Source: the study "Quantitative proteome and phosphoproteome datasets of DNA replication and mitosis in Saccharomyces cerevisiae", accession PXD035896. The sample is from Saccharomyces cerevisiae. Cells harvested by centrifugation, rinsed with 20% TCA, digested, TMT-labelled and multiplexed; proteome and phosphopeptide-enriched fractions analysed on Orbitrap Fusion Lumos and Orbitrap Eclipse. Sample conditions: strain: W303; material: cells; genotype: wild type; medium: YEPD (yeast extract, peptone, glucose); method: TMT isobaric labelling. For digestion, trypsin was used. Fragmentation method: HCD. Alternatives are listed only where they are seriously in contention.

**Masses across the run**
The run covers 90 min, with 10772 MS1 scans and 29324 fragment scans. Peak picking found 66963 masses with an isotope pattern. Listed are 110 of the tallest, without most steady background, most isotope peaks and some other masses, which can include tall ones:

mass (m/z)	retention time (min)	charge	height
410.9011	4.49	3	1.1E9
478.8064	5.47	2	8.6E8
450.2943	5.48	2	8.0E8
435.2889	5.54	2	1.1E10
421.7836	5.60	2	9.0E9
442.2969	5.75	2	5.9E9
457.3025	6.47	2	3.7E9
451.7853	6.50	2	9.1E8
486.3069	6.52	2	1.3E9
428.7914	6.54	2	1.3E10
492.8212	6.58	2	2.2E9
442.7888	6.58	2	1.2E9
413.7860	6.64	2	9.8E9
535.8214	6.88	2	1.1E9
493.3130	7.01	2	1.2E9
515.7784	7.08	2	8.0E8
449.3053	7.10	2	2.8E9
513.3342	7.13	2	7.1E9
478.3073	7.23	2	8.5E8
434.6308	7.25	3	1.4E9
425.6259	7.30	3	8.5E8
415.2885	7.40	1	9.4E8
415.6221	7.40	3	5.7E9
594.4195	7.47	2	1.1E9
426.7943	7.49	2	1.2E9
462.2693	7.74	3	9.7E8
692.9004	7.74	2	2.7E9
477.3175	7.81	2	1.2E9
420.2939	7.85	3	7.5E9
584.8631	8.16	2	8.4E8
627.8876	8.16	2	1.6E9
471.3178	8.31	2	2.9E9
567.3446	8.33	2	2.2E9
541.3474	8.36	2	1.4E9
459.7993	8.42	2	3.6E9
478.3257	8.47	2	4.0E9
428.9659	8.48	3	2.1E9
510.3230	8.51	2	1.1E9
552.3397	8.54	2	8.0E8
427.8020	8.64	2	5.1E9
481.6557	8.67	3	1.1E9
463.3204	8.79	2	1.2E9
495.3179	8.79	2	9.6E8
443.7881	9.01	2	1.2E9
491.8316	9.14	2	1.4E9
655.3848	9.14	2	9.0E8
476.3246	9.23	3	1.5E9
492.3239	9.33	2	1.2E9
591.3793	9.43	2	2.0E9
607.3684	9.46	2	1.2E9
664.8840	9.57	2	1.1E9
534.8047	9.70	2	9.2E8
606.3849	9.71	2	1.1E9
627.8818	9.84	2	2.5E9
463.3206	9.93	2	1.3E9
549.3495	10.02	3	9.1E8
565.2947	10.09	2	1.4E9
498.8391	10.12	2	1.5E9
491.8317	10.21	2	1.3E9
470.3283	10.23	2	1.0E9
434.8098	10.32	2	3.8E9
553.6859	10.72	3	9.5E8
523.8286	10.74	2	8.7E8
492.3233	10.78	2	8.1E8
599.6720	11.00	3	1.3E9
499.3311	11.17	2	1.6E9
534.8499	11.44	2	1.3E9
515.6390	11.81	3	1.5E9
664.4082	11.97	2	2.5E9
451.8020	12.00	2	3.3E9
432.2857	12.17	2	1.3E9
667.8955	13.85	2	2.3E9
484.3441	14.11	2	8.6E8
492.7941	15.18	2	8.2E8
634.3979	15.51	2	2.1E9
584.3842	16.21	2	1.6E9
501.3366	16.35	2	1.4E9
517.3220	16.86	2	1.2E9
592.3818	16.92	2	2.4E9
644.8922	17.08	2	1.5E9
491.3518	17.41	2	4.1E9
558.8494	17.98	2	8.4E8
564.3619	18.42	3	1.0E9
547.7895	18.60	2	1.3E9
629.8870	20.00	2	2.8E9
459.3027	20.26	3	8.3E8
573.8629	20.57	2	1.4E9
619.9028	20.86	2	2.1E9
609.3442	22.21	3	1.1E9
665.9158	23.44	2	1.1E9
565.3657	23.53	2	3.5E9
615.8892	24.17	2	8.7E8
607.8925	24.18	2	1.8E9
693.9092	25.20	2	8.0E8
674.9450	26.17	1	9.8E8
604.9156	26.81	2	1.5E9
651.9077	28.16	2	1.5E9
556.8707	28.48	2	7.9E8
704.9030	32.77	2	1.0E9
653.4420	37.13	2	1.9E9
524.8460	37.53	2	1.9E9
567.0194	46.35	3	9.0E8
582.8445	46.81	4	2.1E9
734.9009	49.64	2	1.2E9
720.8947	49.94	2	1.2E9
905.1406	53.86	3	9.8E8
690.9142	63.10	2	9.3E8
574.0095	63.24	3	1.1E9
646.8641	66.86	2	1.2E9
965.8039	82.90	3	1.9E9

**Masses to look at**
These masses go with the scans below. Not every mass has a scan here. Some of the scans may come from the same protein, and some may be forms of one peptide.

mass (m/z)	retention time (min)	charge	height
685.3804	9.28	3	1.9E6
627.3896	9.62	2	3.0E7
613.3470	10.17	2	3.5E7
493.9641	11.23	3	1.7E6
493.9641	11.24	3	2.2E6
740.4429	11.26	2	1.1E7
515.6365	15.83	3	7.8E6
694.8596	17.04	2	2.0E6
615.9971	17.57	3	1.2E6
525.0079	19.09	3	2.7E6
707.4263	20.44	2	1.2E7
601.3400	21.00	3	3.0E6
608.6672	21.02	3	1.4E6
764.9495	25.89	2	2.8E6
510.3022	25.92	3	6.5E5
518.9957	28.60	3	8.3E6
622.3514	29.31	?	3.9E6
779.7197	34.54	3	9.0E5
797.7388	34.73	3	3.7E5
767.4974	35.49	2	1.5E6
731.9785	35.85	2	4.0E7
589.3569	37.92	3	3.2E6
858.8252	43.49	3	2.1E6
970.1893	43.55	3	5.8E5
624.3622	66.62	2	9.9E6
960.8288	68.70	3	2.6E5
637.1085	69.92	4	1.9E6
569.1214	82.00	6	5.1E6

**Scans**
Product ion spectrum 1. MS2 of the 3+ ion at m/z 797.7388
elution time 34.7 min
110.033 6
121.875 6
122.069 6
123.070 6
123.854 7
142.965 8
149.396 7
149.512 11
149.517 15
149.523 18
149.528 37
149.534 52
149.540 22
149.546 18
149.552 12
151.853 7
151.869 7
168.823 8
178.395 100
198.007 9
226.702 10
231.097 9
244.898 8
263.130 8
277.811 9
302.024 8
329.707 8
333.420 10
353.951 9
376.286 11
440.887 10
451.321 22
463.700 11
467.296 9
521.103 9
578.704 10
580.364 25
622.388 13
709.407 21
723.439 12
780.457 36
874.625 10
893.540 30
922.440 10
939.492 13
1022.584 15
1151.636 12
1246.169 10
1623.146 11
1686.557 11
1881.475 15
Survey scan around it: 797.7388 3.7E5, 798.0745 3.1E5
What it could be:
1. [TMTpro]-VAFTGLEEDGETEEEK[TMTpro], 99%
Source protein: Eukaryotic translation initiation factor 2 subunit gamma (GCD11, P32481)
Fragment matches: y1 451.321, y2 580.364, y3 709.407, y5 939.492, b3 622.388, b4 723.439, b5 780.457, b6 893.540, b7 1022.584, b8 1151.636, a1 376.286

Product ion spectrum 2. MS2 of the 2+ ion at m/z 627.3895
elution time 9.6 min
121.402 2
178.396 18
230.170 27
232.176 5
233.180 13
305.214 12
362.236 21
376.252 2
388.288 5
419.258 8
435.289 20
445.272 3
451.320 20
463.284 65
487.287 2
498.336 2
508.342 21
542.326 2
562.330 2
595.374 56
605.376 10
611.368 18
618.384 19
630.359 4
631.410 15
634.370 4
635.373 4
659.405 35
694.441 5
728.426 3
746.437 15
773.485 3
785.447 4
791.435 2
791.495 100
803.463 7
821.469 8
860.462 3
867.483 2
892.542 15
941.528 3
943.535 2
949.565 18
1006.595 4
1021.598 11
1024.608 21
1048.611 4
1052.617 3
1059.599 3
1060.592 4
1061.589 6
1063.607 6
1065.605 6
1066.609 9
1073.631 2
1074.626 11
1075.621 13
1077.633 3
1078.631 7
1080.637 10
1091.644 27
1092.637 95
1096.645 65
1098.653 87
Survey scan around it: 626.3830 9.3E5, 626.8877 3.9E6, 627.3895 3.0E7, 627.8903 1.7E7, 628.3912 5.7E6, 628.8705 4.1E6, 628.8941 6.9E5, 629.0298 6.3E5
What it could be:
1. [TMTpro]-GTPVSGK[TMTpro], 99%
Source protein: rRNA-processing protein CGR1 (CGR1, P53188)
Fragment matches: y1 451.320, y2 508.342, y3 595.374, y4 694.441, y5 791.495, y6 892.542, b1 362.236, b2 463.284, b4 659.405, b5 746.437, b6 803.463, y5-H2O 773.485, b2-H2O 445.272, b3-H2O 542.326, b5-H2O 728.426, b6-H2O 785.447, a2 435.289, a4 631.410, prec-H2O^2 618.384, intact tag 305.214

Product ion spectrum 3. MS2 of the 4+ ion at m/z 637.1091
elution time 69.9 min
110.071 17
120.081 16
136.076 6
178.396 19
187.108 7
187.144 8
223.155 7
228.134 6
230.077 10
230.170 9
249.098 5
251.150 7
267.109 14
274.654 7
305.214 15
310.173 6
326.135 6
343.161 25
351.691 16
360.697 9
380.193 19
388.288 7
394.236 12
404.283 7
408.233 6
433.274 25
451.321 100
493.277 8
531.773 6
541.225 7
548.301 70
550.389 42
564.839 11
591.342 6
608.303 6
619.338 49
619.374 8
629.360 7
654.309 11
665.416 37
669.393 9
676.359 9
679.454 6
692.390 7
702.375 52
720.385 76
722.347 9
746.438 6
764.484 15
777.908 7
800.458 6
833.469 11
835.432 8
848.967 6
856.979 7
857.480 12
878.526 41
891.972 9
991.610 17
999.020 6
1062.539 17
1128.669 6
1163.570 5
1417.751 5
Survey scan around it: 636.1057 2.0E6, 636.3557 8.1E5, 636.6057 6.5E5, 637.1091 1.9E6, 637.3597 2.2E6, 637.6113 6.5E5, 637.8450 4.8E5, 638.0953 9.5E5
What it could be:
1. [TMTpro]-QDATLNDLIEHINVDVK[TMTpro], 99%
Source protein: Ubiquitin thioesterase OTU1 (OTU1, P43558)
Fragment matches: y1 451.321, y2 550.389, y3 665.416, y4 764.484, y5 878.526, y6 991.610, y7 1128.669, y7^2 564.839, y8^2 629.360, y12^2 856.979, b1 433.274, b2 548.301, b3 619.338, b4 720.385, b5 833.469, b7 1062.539, b10 1417.751, b11^2 777.908, b4-H2O 702.375, a3 591.342, a4 692.390, int. HI-CO 223.155, int. LN 228.134, int. ND 230.077, int. EH-H2O 249.098, int. HI 251.150, int. EH 267.109, int. LND 343.161, int. IEH 380.193, int. LIEH 493.277, imm(H) 110.071, intact tag 305.214, y12^2 M+1 857.480

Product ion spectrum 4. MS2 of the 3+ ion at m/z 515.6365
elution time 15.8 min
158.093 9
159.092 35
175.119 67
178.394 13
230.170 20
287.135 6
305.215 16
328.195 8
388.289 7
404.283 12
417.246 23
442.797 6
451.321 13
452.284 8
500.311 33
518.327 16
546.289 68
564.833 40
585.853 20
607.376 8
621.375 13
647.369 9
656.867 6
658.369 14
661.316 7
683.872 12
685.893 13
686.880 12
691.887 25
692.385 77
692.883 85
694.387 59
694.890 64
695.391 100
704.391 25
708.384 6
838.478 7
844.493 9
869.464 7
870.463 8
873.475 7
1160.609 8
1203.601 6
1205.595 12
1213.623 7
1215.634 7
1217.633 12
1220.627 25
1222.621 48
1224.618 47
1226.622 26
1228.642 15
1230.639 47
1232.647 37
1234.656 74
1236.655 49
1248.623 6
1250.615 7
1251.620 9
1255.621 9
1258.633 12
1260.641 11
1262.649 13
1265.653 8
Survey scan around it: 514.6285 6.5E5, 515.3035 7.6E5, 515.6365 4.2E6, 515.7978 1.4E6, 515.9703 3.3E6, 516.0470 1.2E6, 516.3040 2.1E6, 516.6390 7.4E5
What it could be:
1. [TMTpro]-FK[TMTpro]DELER, 99%
Source protein: Eukaryotic translation initiation factor 2 subunit gamma (GCD11, P32481)
Fragment matches: y1 175.119, y3 417.246, y4 546.289, y5 661.316, b1 452.284, b2^2 442.797, b3^2 500.311, b4^2 564.833, b5^2 621.375, b6^2 685.893, y1-NH3 158.093, y2-NH3 287.135, intact tag 305.215

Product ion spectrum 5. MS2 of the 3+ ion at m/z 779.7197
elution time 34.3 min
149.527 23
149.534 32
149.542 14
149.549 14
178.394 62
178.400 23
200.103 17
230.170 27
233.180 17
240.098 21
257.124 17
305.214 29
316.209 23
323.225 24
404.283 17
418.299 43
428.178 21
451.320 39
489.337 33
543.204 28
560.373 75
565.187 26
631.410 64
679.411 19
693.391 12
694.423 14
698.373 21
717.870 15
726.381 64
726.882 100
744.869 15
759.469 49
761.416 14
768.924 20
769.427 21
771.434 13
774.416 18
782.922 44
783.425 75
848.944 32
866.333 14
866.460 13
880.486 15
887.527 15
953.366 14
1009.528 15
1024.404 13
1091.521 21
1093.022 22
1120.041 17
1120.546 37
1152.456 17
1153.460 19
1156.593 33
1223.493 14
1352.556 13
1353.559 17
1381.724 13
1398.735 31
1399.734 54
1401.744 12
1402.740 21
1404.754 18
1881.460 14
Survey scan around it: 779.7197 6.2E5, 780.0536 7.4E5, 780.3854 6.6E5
What it could be: unknown

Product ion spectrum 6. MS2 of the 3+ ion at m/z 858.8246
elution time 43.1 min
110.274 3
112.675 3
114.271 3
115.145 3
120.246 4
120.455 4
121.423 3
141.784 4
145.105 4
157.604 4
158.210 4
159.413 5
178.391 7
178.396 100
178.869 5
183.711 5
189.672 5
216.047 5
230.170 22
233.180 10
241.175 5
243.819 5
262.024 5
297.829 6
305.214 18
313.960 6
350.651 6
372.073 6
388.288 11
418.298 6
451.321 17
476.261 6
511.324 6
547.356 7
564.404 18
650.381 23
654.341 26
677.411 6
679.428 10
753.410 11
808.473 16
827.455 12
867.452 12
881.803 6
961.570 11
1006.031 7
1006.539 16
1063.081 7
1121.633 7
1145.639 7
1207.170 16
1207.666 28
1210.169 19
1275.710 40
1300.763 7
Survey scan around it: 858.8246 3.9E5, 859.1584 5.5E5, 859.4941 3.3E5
What it could be:
1. [TMTpro]-SFDVNK[TMTpro]PGAEIEDLK[TMTpro], 99%
Source protein: Eukaryotic translation initiation factor 2 subunit gamma (GCD11, P32481)
Fragment matches: y1 451.321, y2 564.404, y3 679.428, y4 808.473, y7 1121.633, y9 1275.710, b3 654.341, b4 753.410, b5 867.452, b6^2 650.381, b10^2 827.455, b13^2 1006.031, a2 511.324, intact tag 305.214, b13^2 M+1 1006.539

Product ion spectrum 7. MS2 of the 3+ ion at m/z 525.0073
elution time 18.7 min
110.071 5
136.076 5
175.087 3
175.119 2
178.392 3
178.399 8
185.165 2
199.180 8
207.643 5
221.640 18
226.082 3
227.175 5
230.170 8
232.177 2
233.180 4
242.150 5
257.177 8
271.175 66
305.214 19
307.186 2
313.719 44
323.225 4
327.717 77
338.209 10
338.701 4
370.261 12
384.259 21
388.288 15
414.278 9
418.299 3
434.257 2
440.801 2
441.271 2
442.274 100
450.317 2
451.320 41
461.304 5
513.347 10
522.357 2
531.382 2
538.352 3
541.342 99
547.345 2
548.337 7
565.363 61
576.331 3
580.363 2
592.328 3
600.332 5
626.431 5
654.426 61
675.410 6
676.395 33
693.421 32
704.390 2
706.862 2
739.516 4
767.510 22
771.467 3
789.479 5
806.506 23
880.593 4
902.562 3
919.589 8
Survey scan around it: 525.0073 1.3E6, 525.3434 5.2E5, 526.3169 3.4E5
What it could be:
1. [TMTpro]-HVIILQNK[TMTpro], 99%
Source protein: Eukaryotic translation initiation factor 2 subunit gamma (GCD11, P32481)
Fragment matches: y1 451.320, y2 565.363, y3 693.421, y4 806.506, y5 919.589, b1 442.274, b1^2 221.640, b2 541.342, b2^2 271.175, b3 654.426, b3^2 327.717, b4 767.510, b4^2 384.259, b5 880.593, b5^2 440.801, y2-NH3 548.337, y3-H2O 675.410, y3-NH3 676.395, y3-NH3^2 338.701, y4-NH3 789.479, y5-NH3 902.562, a1 414.278, a2 513.347, a3 626.431, a4 739.516, int. II-CO 199.180, int. II 227.175, int. LQ 242.150, imm(H) 110.071, intact tag 305.214

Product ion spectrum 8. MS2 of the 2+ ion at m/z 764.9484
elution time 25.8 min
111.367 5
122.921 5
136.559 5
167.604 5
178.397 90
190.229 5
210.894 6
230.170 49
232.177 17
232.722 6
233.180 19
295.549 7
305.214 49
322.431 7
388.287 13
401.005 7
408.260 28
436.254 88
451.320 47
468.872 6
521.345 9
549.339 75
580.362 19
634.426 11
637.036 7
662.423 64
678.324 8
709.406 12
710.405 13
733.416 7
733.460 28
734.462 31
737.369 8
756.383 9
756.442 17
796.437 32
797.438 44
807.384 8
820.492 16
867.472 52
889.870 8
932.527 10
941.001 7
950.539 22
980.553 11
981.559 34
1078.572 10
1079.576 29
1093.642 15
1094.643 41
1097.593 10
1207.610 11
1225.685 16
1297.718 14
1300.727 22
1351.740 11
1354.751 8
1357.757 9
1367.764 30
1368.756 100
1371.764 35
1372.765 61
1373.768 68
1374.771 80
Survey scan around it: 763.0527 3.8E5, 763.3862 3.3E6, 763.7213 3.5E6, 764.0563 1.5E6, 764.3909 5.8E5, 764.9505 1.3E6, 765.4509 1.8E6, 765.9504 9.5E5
What it could be:
1. [TMTpro]-MLIASEEK[TMTpro], 99%
Source protein: Nucleoporin NUP116/NSP116 (NUP116, Q02630)
Fragment matches: y1 451.320, y2 580.362, y3 709.406, y4 796.437, y5 867.472, y6 980.553, y7 1093.642, b1 436.254, b2 549.339, b3 662.423, b4 733.460, b5 820.492, b7 1078.572, a1 408.260, a2 521.345, a3 634.426, prec-NH3^2 756.442, intact tag 305.214

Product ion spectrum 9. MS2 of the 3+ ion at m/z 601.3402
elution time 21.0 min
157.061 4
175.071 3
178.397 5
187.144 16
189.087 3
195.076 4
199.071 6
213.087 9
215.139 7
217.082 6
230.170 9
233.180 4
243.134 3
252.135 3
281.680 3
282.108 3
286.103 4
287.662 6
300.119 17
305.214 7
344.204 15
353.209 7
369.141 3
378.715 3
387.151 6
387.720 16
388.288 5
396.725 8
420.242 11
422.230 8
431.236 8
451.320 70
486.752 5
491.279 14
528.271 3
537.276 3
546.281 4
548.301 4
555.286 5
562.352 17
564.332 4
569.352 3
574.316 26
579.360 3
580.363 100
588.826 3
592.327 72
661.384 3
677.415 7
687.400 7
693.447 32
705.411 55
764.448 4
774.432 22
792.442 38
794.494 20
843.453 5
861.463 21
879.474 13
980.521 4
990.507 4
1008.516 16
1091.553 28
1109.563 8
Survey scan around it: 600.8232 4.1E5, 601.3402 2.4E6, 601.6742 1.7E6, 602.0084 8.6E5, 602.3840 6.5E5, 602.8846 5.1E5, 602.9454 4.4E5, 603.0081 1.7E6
What it could be:
1. [TMTpro]-DATLSSETLEK[TMTpro], 99%
Source protein: Succinate dehydrogenase assembly factor 3, mitochondrial (SDH7, Q04401)
Fragment matches: y1 451.320, y2 580.363, y3 693.447, y4 794.494, b1 420.242, b2 491.279, b3 592.327, b4 705.411, b5 792.442, b6 879.474, b7 1008.516, b8 1109.563, y2-H2O 562.352, y2-H2O^2 281.680, b3-H2O 574.316, b4-H2O 687.400, b5-H2O 774.432, b6-H2O 861.463, b7-H2O 990.507, b8-H2O 1091.553, a3 564.332, a4 677.415, a5 764.448, a7 980.521, int. SS-H2O 157.061, int. SS 175.071, int. TL-CO 187.144, int. SE-CO 189.087, int. SE-H2O 199.071, int. TL 215.139, int. SE 217.082, int. LE 243.134, intact tag 305.214

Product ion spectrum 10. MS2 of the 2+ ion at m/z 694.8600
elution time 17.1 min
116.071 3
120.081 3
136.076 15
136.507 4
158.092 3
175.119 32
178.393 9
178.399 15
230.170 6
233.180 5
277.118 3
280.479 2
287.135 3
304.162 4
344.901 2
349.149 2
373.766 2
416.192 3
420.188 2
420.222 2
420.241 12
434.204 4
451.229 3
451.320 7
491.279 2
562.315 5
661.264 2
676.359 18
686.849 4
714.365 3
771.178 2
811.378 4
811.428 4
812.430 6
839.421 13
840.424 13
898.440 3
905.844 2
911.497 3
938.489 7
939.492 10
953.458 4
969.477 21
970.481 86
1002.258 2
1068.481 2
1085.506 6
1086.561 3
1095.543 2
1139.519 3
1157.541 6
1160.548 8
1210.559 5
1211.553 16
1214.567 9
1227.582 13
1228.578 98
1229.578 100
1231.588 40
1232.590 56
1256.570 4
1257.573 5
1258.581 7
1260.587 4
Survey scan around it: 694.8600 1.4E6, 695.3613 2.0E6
What it could be:
1. [TMTpro]-DAANYVFER, 99%
Source protein: Single-stranded DNA-binding protein RIM1, mitochondrial (RIM1, P32445)
Fragment matches: y1 175.119, y2 304.162, y3 451.229, y7 898.440, y8 969.477, b1 420.241, b2 491.279, b3 562.315, b4 676.359, b5 839.421, b6 938.489, y1-NH3 158.092, y2-NH3 287.135, y3-NH3 434.204, a5 811.428, imm(F) 120.081, imm(Y) 136.076, b5 M+1 840.424

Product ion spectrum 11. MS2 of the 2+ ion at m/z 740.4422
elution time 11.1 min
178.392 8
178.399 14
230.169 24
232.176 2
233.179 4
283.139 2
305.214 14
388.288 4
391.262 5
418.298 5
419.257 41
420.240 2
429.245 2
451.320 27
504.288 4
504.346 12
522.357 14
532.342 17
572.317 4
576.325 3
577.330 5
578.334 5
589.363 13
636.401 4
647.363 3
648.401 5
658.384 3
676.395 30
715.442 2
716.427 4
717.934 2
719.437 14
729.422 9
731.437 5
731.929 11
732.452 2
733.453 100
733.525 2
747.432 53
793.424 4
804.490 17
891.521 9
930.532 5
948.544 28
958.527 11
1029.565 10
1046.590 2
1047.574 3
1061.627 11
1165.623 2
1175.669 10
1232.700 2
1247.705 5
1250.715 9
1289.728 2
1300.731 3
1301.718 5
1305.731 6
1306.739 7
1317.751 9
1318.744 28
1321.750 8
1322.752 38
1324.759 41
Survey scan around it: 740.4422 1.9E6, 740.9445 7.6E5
What it could be:
1. [TMTpro]-NIGSAPNAK[TMTpro], 99%
Source protein: ATP synthase subunit f, mitochondrial (ATP17, Q06405)
Fragment matches: y1 451.320, y2 522.357, y3 636.401, y4 733.453, y5 804.490, y6 891.521, y7 948.544, y8 1061.627, b1 419.257, b2 532.342, b3 589.363, b4 676.395, b5 747.432, b7 958.527, b8 1029.565, y4-H2O 715.442, y4-NH3 716.427, y7-H2O 930.532, b4-H2O 658.384, b5-H2O 729.422, a1 391.262, a2 504.346, a4 648.401, a5 719.437, prec-H2O^2 731.437, prec-NH3^2 731.929, int. APN 283.139, intact tag 305.214

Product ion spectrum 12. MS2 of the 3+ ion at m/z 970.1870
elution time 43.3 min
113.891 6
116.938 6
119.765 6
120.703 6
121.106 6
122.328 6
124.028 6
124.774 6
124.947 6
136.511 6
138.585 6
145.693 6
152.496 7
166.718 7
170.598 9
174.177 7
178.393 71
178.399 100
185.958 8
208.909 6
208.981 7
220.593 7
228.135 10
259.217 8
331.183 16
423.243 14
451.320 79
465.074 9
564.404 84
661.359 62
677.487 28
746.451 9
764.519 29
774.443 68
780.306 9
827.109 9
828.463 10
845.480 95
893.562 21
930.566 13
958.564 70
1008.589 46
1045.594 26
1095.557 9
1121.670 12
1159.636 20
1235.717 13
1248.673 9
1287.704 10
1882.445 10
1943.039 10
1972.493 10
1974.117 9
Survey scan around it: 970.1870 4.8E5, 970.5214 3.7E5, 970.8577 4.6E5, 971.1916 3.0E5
What it could be:
1. [TMTpro]-NNQIAISNQQEENLDESILK[TMTpro], 99%
Source protein: Nucleoporin NUP116/NSP116 (NUP116, Q02630)
Fragment matches: y1 451.320, y2 564.404, y3 677.487, y4 764.519, y5 893.562, y6 1008.589, y7 1121.670, y8 1235.717, b3 661.359, b4 774.443, b5 845.480, b6 958.564, b7 1045.594, b8 1159.636, b9 1287.704, a4 746.451, a6 930.566, int. NL 228.135

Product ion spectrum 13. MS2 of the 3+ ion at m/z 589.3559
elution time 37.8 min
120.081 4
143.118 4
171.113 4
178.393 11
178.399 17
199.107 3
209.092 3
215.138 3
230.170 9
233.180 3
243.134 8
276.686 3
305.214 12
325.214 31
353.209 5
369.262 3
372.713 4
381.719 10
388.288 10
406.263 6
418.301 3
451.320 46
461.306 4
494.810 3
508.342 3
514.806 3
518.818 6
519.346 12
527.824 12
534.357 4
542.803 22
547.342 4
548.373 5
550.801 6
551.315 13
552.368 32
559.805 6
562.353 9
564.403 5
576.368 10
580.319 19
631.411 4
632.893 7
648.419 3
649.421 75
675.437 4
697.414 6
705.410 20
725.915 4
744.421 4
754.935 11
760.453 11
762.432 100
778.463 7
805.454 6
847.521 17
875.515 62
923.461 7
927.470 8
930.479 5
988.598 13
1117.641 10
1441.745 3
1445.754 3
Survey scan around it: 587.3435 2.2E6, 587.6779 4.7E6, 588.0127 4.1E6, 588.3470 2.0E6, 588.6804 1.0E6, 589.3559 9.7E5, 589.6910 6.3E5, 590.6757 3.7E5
What it could be:
1. [TMTpro]-TLGEGILEPTK[TMTpro], 99%
Source protein: Bifunctional purine biosynthetic protein ADE5,7 (ADE57, P07244)
Fragment matches: y1 451.320, y2 552.368, y2^2 276.686, y3 649.421, y3^2 325.214, y4 778.463, b1 406.263, b2 519.346, b3 576.368, b4 705.410, b5 762.432, b6 875.515, b7 988.598, b8 1117.641, y2-H2O 534.357, y3-H2O 631.411, y4-H2O 760.453, b5-H2O 744.421, a3 548.373, a6 847.521, int. LG-CO 143.118, int. LG 171.113, int. PT 199.107, int. LE-CO 215.138, int. LE 243.134, intact tag 305.214

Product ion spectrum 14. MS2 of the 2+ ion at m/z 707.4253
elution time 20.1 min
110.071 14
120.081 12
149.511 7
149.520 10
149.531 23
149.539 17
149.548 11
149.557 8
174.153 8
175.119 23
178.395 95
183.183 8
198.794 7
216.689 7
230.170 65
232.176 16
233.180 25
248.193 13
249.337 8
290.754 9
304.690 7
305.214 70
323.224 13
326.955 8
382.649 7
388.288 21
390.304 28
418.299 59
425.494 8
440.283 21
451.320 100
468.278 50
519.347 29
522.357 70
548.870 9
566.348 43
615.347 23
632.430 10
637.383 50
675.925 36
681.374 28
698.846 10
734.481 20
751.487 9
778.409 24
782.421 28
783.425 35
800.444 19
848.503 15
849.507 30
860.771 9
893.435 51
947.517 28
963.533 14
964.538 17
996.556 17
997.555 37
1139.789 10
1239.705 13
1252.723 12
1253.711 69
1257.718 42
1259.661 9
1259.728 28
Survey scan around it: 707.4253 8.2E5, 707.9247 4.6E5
What it could be:
1. [TMTpro]-ITLDTDK[TMTpro], 70%
2. [TMTpro]-ITLTDDK[TMTpro], 20%
Two adjacent residues could be the other way round.
Source protein: Bifunctional purine biosynthetic protein ADE5,7 (ADE57, P07244), if the peptide is right
Fragment matches, assuming the first: y1 451.320, y2 566.348, y4 782.421, y6 996.556, b1 418.299, b2 519.347, b3 632.430, b5 848.503, b6 963.533, a1 390.304, intact tag 305.214

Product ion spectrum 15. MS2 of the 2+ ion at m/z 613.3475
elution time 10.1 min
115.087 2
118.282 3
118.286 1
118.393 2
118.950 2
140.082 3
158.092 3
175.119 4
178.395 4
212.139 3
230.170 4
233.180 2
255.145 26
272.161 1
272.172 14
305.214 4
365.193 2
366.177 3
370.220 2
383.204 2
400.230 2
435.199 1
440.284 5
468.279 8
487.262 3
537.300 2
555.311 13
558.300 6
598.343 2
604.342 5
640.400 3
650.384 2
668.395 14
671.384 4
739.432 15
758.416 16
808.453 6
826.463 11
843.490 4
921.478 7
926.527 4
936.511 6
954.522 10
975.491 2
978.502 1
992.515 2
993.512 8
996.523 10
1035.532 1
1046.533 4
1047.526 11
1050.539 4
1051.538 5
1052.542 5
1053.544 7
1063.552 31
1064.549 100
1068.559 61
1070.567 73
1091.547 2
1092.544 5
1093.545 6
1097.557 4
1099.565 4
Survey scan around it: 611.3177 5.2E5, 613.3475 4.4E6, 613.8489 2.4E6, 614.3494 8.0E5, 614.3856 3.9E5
What it could be:
1. [TMTpro]-YSIASQPR, 99%
Source protein: Single-stranded DNA-binding protein RIM1, mitochondrial (RIM1, P32445)
Fragment matches: y1 175.119, y2 272.172, y3 400.230, y4 487.262, y5 558.300, y6 671.384, y7 758.416, b1 468.279, b2 555.311, b3 668.395, b4 739.432, b5 826.463, b6 954.522, y1-NH3 158.092, y2-NH3 255.145, y3-NH3 383.204, b2-H2O 537.300, b3-H2O 650.384, b5-H2O 808.453, b6-H2O 936.511, a1 440.284, a3 640.400, a6 926.527, prec-H2O^2 604.342, int. SIA 272.161, intact tag 305.214

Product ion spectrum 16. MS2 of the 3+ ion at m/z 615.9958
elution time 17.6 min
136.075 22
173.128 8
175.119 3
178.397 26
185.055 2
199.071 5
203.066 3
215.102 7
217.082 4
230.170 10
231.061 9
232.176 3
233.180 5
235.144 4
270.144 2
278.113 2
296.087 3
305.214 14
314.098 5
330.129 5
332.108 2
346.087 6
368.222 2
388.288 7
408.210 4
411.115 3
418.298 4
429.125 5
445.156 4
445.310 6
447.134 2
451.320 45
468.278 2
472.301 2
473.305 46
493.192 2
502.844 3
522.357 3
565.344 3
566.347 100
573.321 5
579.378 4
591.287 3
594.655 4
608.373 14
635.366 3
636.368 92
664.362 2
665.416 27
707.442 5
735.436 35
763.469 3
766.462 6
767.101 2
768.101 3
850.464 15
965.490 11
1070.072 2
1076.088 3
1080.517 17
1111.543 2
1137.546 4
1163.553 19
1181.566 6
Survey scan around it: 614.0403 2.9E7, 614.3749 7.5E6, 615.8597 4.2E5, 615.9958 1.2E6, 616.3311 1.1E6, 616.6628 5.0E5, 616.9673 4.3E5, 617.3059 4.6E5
What it could be:
1. [TMTpro]-PAYVDDDTVDK[TMTpro], 99%
Source protein: Glucose-6-phosphate 1-dehydrogenase (ZWF1, P11412)
Fragment matches: y1 451.320, y2 566.347, y3 665.416, y4 766.462, y7 1111.543, b2 473.305, b3 636.368, b4 735.436, b5 850.464, b6 965.490, b7 1080.517, b8 1181.566, b8-H2O 1163.553, a2 445.310, a3 608.373, a4 707.442, int. DT-H2O 199.071, int. DD-CO 203.066, int. VD 215.102, int. DT 217.082, int. DD 231.061, int. DDT-H2O 314.098, int. VDD 330.129, int. DDT 332.108, int. DDD 346.087, int. VDDD 445.156, int. DDDT 447.134, int. YVDD 493.192, imm(Y) 136.075, intact tag 305.214

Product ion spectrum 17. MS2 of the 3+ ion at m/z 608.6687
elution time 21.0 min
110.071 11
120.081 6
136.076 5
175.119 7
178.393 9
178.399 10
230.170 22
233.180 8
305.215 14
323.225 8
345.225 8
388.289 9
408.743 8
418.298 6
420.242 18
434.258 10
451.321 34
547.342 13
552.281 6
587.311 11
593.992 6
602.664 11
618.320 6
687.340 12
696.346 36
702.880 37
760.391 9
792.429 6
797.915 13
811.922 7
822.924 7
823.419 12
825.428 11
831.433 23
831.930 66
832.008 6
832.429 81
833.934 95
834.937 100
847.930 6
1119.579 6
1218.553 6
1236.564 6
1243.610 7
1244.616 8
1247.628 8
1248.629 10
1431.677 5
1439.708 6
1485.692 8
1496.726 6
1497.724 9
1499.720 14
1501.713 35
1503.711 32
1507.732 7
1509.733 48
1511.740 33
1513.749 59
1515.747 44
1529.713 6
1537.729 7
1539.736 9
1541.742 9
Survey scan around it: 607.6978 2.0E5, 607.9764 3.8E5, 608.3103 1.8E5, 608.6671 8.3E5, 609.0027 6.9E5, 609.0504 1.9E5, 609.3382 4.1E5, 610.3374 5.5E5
What it could be: not identified

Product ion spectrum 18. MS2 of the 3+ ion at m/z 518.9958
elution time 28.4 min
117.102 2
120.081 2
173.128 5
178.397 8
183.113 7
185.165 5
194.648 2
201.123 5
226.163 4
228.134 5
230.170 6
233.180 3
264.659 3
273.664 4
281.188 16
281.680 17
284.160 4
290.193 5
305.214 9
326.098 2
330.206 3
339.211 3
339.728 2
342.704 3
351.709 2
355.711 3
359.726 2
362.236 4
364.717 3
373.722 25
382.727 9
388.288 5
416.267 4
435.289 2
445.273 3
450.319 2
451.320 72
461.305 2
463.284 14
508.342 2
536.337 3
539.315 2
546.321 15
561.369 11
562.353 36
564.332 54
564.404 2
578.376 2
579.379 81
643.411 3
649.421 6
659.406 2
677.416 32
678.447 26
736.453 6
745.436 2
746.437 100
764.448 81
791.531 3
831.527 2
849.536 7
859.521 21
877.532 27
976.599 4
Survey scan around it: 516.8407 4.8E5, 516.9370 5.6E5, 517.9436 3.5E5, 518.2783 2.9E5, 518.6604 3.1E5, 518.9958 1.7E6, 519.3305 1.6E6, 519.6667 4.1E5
What it could be:
1. [TMTpro]-GTTLSLVQK[TMTpro], 99%
Source protein: Single-stranded DNA-binding protein RIM1, mitochondrial (RIM1, P32445)
Fragment matches: y1 451.320, y1^2 226.163, y2 579.379, y2^2 290.193, y3 678.447, y3^2 339.728, y4 791.531, b1 362.236, b2 463.284, b3 564.332, b4 677.416, b5 764.448, b6 877.532, b7 976.599, y2-H2O 561.369, y2-NH3 562.353, y2-NH3^2 281.680, b2-H2O 445.273, b3-H2O 546.321, b4-H2O 659.406, b5-H2O 746.437, b6-H2O 859.521, a2 435.289, a3 536.337, a4 649.421, a5 736.453, a6 849.536, int. LS-CO 173.128, int. LS-H2O 183.113, int. LS 201.123, int. VQ 228.134, intact tag 305.214

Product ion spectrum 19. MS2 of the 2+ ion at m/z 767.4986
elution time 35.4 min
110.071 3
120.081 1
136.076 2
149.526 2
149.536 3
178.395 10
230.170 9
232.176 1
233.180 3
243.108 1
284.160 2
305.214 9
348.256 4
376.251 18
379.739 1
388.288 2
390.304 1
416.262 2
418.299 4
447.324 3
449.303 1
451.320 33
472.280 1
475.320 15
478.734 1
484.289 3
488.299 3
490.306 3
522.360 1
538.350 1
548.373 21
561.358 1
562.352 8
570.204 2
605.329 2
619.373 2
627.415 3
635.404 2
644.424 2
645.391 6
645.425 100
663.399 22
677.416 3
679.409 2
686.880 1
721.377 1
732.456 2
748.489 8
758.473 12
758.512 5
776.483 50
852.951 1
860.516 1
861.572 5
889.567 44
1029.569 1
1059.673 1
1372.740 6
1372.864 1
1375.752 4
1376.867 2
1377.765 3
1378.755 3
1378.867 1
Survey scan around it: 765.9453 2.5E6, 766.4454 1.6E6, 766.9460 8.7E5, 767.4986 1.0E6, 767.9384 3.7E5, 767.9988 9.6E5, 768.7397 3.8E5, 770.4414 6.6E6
What it could be:
1. [TMTpro]-AVSTLIPPK[TMTpro], 99%
Source protein: ATP synthase subunit f, mitochondrial (ATP17, Q06405)
Fragment matches: y1 451.320, y2 548.373, y3 645.425, y4 758.512, y7 1059.673, b1 376.251, b2 475.320, b3 562.352, b4 663.399, b5 776.483, b6 889.567, y3-H2O 627.415, b4-H2O 645.391, b5-H2O 758.473, a1 348.256, a2 447.324, a4 635.404, a5 748.489, a6 861.572, intact tag 305.214

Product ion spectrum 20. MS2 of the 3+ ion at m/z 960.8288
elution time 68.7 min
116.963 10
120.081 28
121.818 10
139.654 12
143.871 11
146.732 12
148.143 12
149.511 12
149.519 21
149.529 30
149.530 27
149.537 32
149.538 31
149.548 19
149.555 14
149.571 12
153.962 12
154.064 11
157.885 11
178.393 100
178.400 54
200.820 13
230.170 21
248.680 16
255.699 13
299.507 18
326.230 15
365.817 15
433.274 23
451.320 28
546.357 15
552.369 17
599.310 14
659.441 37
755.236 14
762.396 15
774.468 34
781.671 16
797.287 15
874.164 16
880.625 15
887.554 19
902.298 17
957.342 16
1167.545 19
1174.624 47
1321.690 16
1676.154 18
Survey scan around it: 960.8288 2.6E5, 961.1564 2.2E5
What it could be: unidentified

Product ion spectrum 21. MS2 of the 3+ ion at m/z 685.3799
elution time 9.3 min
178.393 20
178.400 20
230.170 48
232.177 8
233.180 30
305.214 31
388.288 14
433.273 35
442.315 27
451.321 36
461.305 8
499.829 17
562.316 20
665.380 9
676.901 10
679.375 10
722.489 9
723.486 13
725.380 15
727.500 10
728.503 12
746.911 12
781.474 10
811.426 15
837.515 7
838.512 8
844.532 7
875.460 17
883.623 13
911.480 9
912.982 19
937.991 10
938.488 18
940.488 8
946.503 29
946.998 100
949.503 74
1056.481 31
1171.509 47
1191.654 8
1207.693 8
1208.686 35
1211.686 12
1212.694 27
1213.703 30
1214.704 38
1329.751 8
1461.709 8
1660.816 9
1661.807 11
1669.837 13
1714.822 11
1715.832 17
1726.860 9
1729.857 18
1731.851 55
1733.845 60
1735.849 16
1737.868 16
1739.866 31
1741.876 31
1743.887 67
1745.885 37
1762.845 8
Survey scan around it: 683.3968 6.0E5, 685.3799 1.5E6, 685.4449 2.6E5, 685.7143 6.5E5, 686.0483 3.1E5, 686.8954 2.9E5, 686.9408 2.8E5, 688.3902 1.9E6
What it could be:
1. [TMTpro]-QEYSEDDK[TMTpro]K[TMTpro], 99%
Source protein: Nucleoporin NUP116/NSP116 (NUP116, Q02630)
Fragment matches: y1 451.321, y2 883.623, y2^2 442.315, y3^2 499.829, y6 1329.751, y6^2 665.380, y7^2 746.911, y8^2 811.426, b1 433.273, b2 562.316, b3 725.380, b6 1056.481, b7 1171.509, prec-H2O^3 679.375, intact tag 305.214

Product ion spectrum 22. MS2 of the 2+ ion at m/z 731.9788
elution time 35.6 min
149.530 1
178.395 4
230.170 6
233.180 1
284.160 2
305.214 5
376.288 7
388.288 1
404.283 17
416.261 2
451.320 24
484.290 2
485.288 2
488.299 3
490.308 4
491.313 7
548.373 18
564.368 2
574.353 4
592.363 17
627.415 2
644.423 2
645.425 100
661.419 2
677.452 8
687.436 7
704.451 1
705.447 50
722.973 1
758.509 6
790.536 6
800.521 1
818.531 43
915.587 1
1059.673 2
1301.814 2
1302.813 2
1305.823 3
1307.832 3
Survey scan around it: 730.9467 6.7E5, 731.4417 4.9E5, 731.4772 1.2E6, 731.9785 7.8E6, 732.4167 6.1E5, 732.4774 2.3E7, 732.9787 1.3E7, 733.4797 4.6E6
Compared with scan 19, the neutral mass is about 71.04 Da lighter. Shared peaks include that scan's y1, y2, y3, y4 and y7. Shifted by that mass: scan 19's b2 to 404.283 (b1 here), b3 to 491.313 (b2 here), b4 to 592.363 (b3 here), b5 to 705.447 (b4 here), b6 to 818.531 (b5 here).
What it could be:
1. [TMTpro]-VSTLIPPK[TMTpro], 99%
Source protein: ATP synthase subunit f, mitochondrial (ATP17, Q06405)
Fragment matches: y1 451.320, y2 548.373, y3 645.425, y4 758.509, y7 1059.673, b1 404.283, b2 491.313, b3 592.363, b4 705.447, b5 818.531, b6 915.587, y3-H2O 627.415, b3-H2O 574.353, b4-H2O 687.436, b5-H2O 800.521, a1 376.288, a3 564.368, a4 677.452, a5 790.536, prec-H2O^2 722.973, intact tag 305.214

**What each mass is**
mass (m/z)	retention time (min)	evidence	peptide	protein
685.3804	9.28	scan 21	[TMTpro]-QEYSEDDK[TMTpro]K[TMTpro]	NUP116
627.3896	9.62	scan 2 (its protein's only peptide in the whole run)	[TMTpro]-GTPVSGK[TMTpro]	CGR1 (rests on one peptide)
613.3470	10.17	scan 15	[TMTpro]-YSIASQPR	RIM1
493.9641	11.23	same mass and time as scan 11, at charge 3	[TMTpro]-NIGSAPNAK[TMTpro]	ATP17
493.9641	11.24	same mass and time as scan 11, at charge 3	[TMTpro]-NIGSAPNAK[TMTpro]	ATP17
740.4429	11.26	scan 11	[TMTpro]-NIGSAPNAK[TMTpro]	ATP17
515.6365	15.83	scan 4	[TMTpro]-FK[TMTpro]DELER	GCD11
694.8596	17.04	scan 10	[TMTpro]-DAANYVFER	RIM1
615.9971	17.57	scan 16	[TMTpro]-PAYVDDDTVDK[TMTpro]	ZWF1
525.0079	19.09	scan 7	[TMTpro]-HVIILQNK[TMTpro]	GCD11
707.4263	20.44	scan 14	[TMTpro]-ITLDTDK[TMTpro] (uncertain)	ADE57, if the peptide is right
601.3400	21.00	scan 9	[TMTpro]-DATLSSETLEK[TMTpro]	SDH7
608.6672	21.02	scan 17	unknown	-
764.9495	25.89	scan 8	[TMTpro]-MLIASEEK[TMTpro]	NUP116
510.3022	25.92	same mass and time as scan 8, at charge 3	[TMTpro]-MLIASEEK[TMTpro]	NUP116
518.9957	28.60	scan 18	[TMTpro]-GTTLSLVQK[TMTpro]	RIM1
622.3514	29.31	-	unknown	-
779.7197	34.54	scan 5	unknown	-
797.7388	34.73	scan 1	[TMTpro]-VAFTGLEEDGETEEEK[TMTpro]	GCD11
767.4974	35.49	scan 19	[TMTpro]-AVSTLIPPK[TMTpro]	ATP17
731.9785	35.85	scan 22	[TMTpro]-VSTLIPPK[TMTpro]	ATP17
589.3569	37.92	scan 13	[TMTpro]-TLGEGILEPTK[TMTpro]	ADE57
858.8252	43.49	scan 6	[TMTpro]-SFDVNK[TMTpro]PGAEIEDLK[TMTpro]	GCD11
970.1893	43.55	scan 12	[TMTpro]-NNQIAISNQQEENLDESILK[TMTpro]	NUP116
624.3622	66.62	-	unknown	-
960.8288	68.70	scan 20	unknown	-
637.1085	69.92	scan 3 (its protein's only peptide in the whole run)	[TMTpro]-QDATLNDLIEHINVDVK[TMTpro]	OTU1 (rests on one peptide)
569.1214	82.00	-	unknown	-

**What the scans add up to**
- Scans 1, 4, 6 and 7: 4 peptides of Eukaryotic translation initiation factor 2 subunit gamma (GCD11, P32481). These scans cover residues 49-64, 128-134, 243-250 and 320-334 of its 527 residues.
- Scans 8, 12 and 21: 3 peptides of Nucleoporin NUP116/NSP116 (NUP116, Q02630). These scans cover residues 823-842, 864-871 and 944-952 of its 1113 residues.
- Scans 10, 15 and 18: 3 peptides of Single-stranded DNA-binding protein RIM1, mitochondrial (RIM1, P32445). These scans cover residues 46-53, 89-97 and 103-111 of its 135 residues.
- Scans 11, 19 and 22: 3 peptides of ATP synthase subunit f, mitochondrial (ATP17, Q06405). These scans cover residues 6-14 and 20-28 of its 101 residues.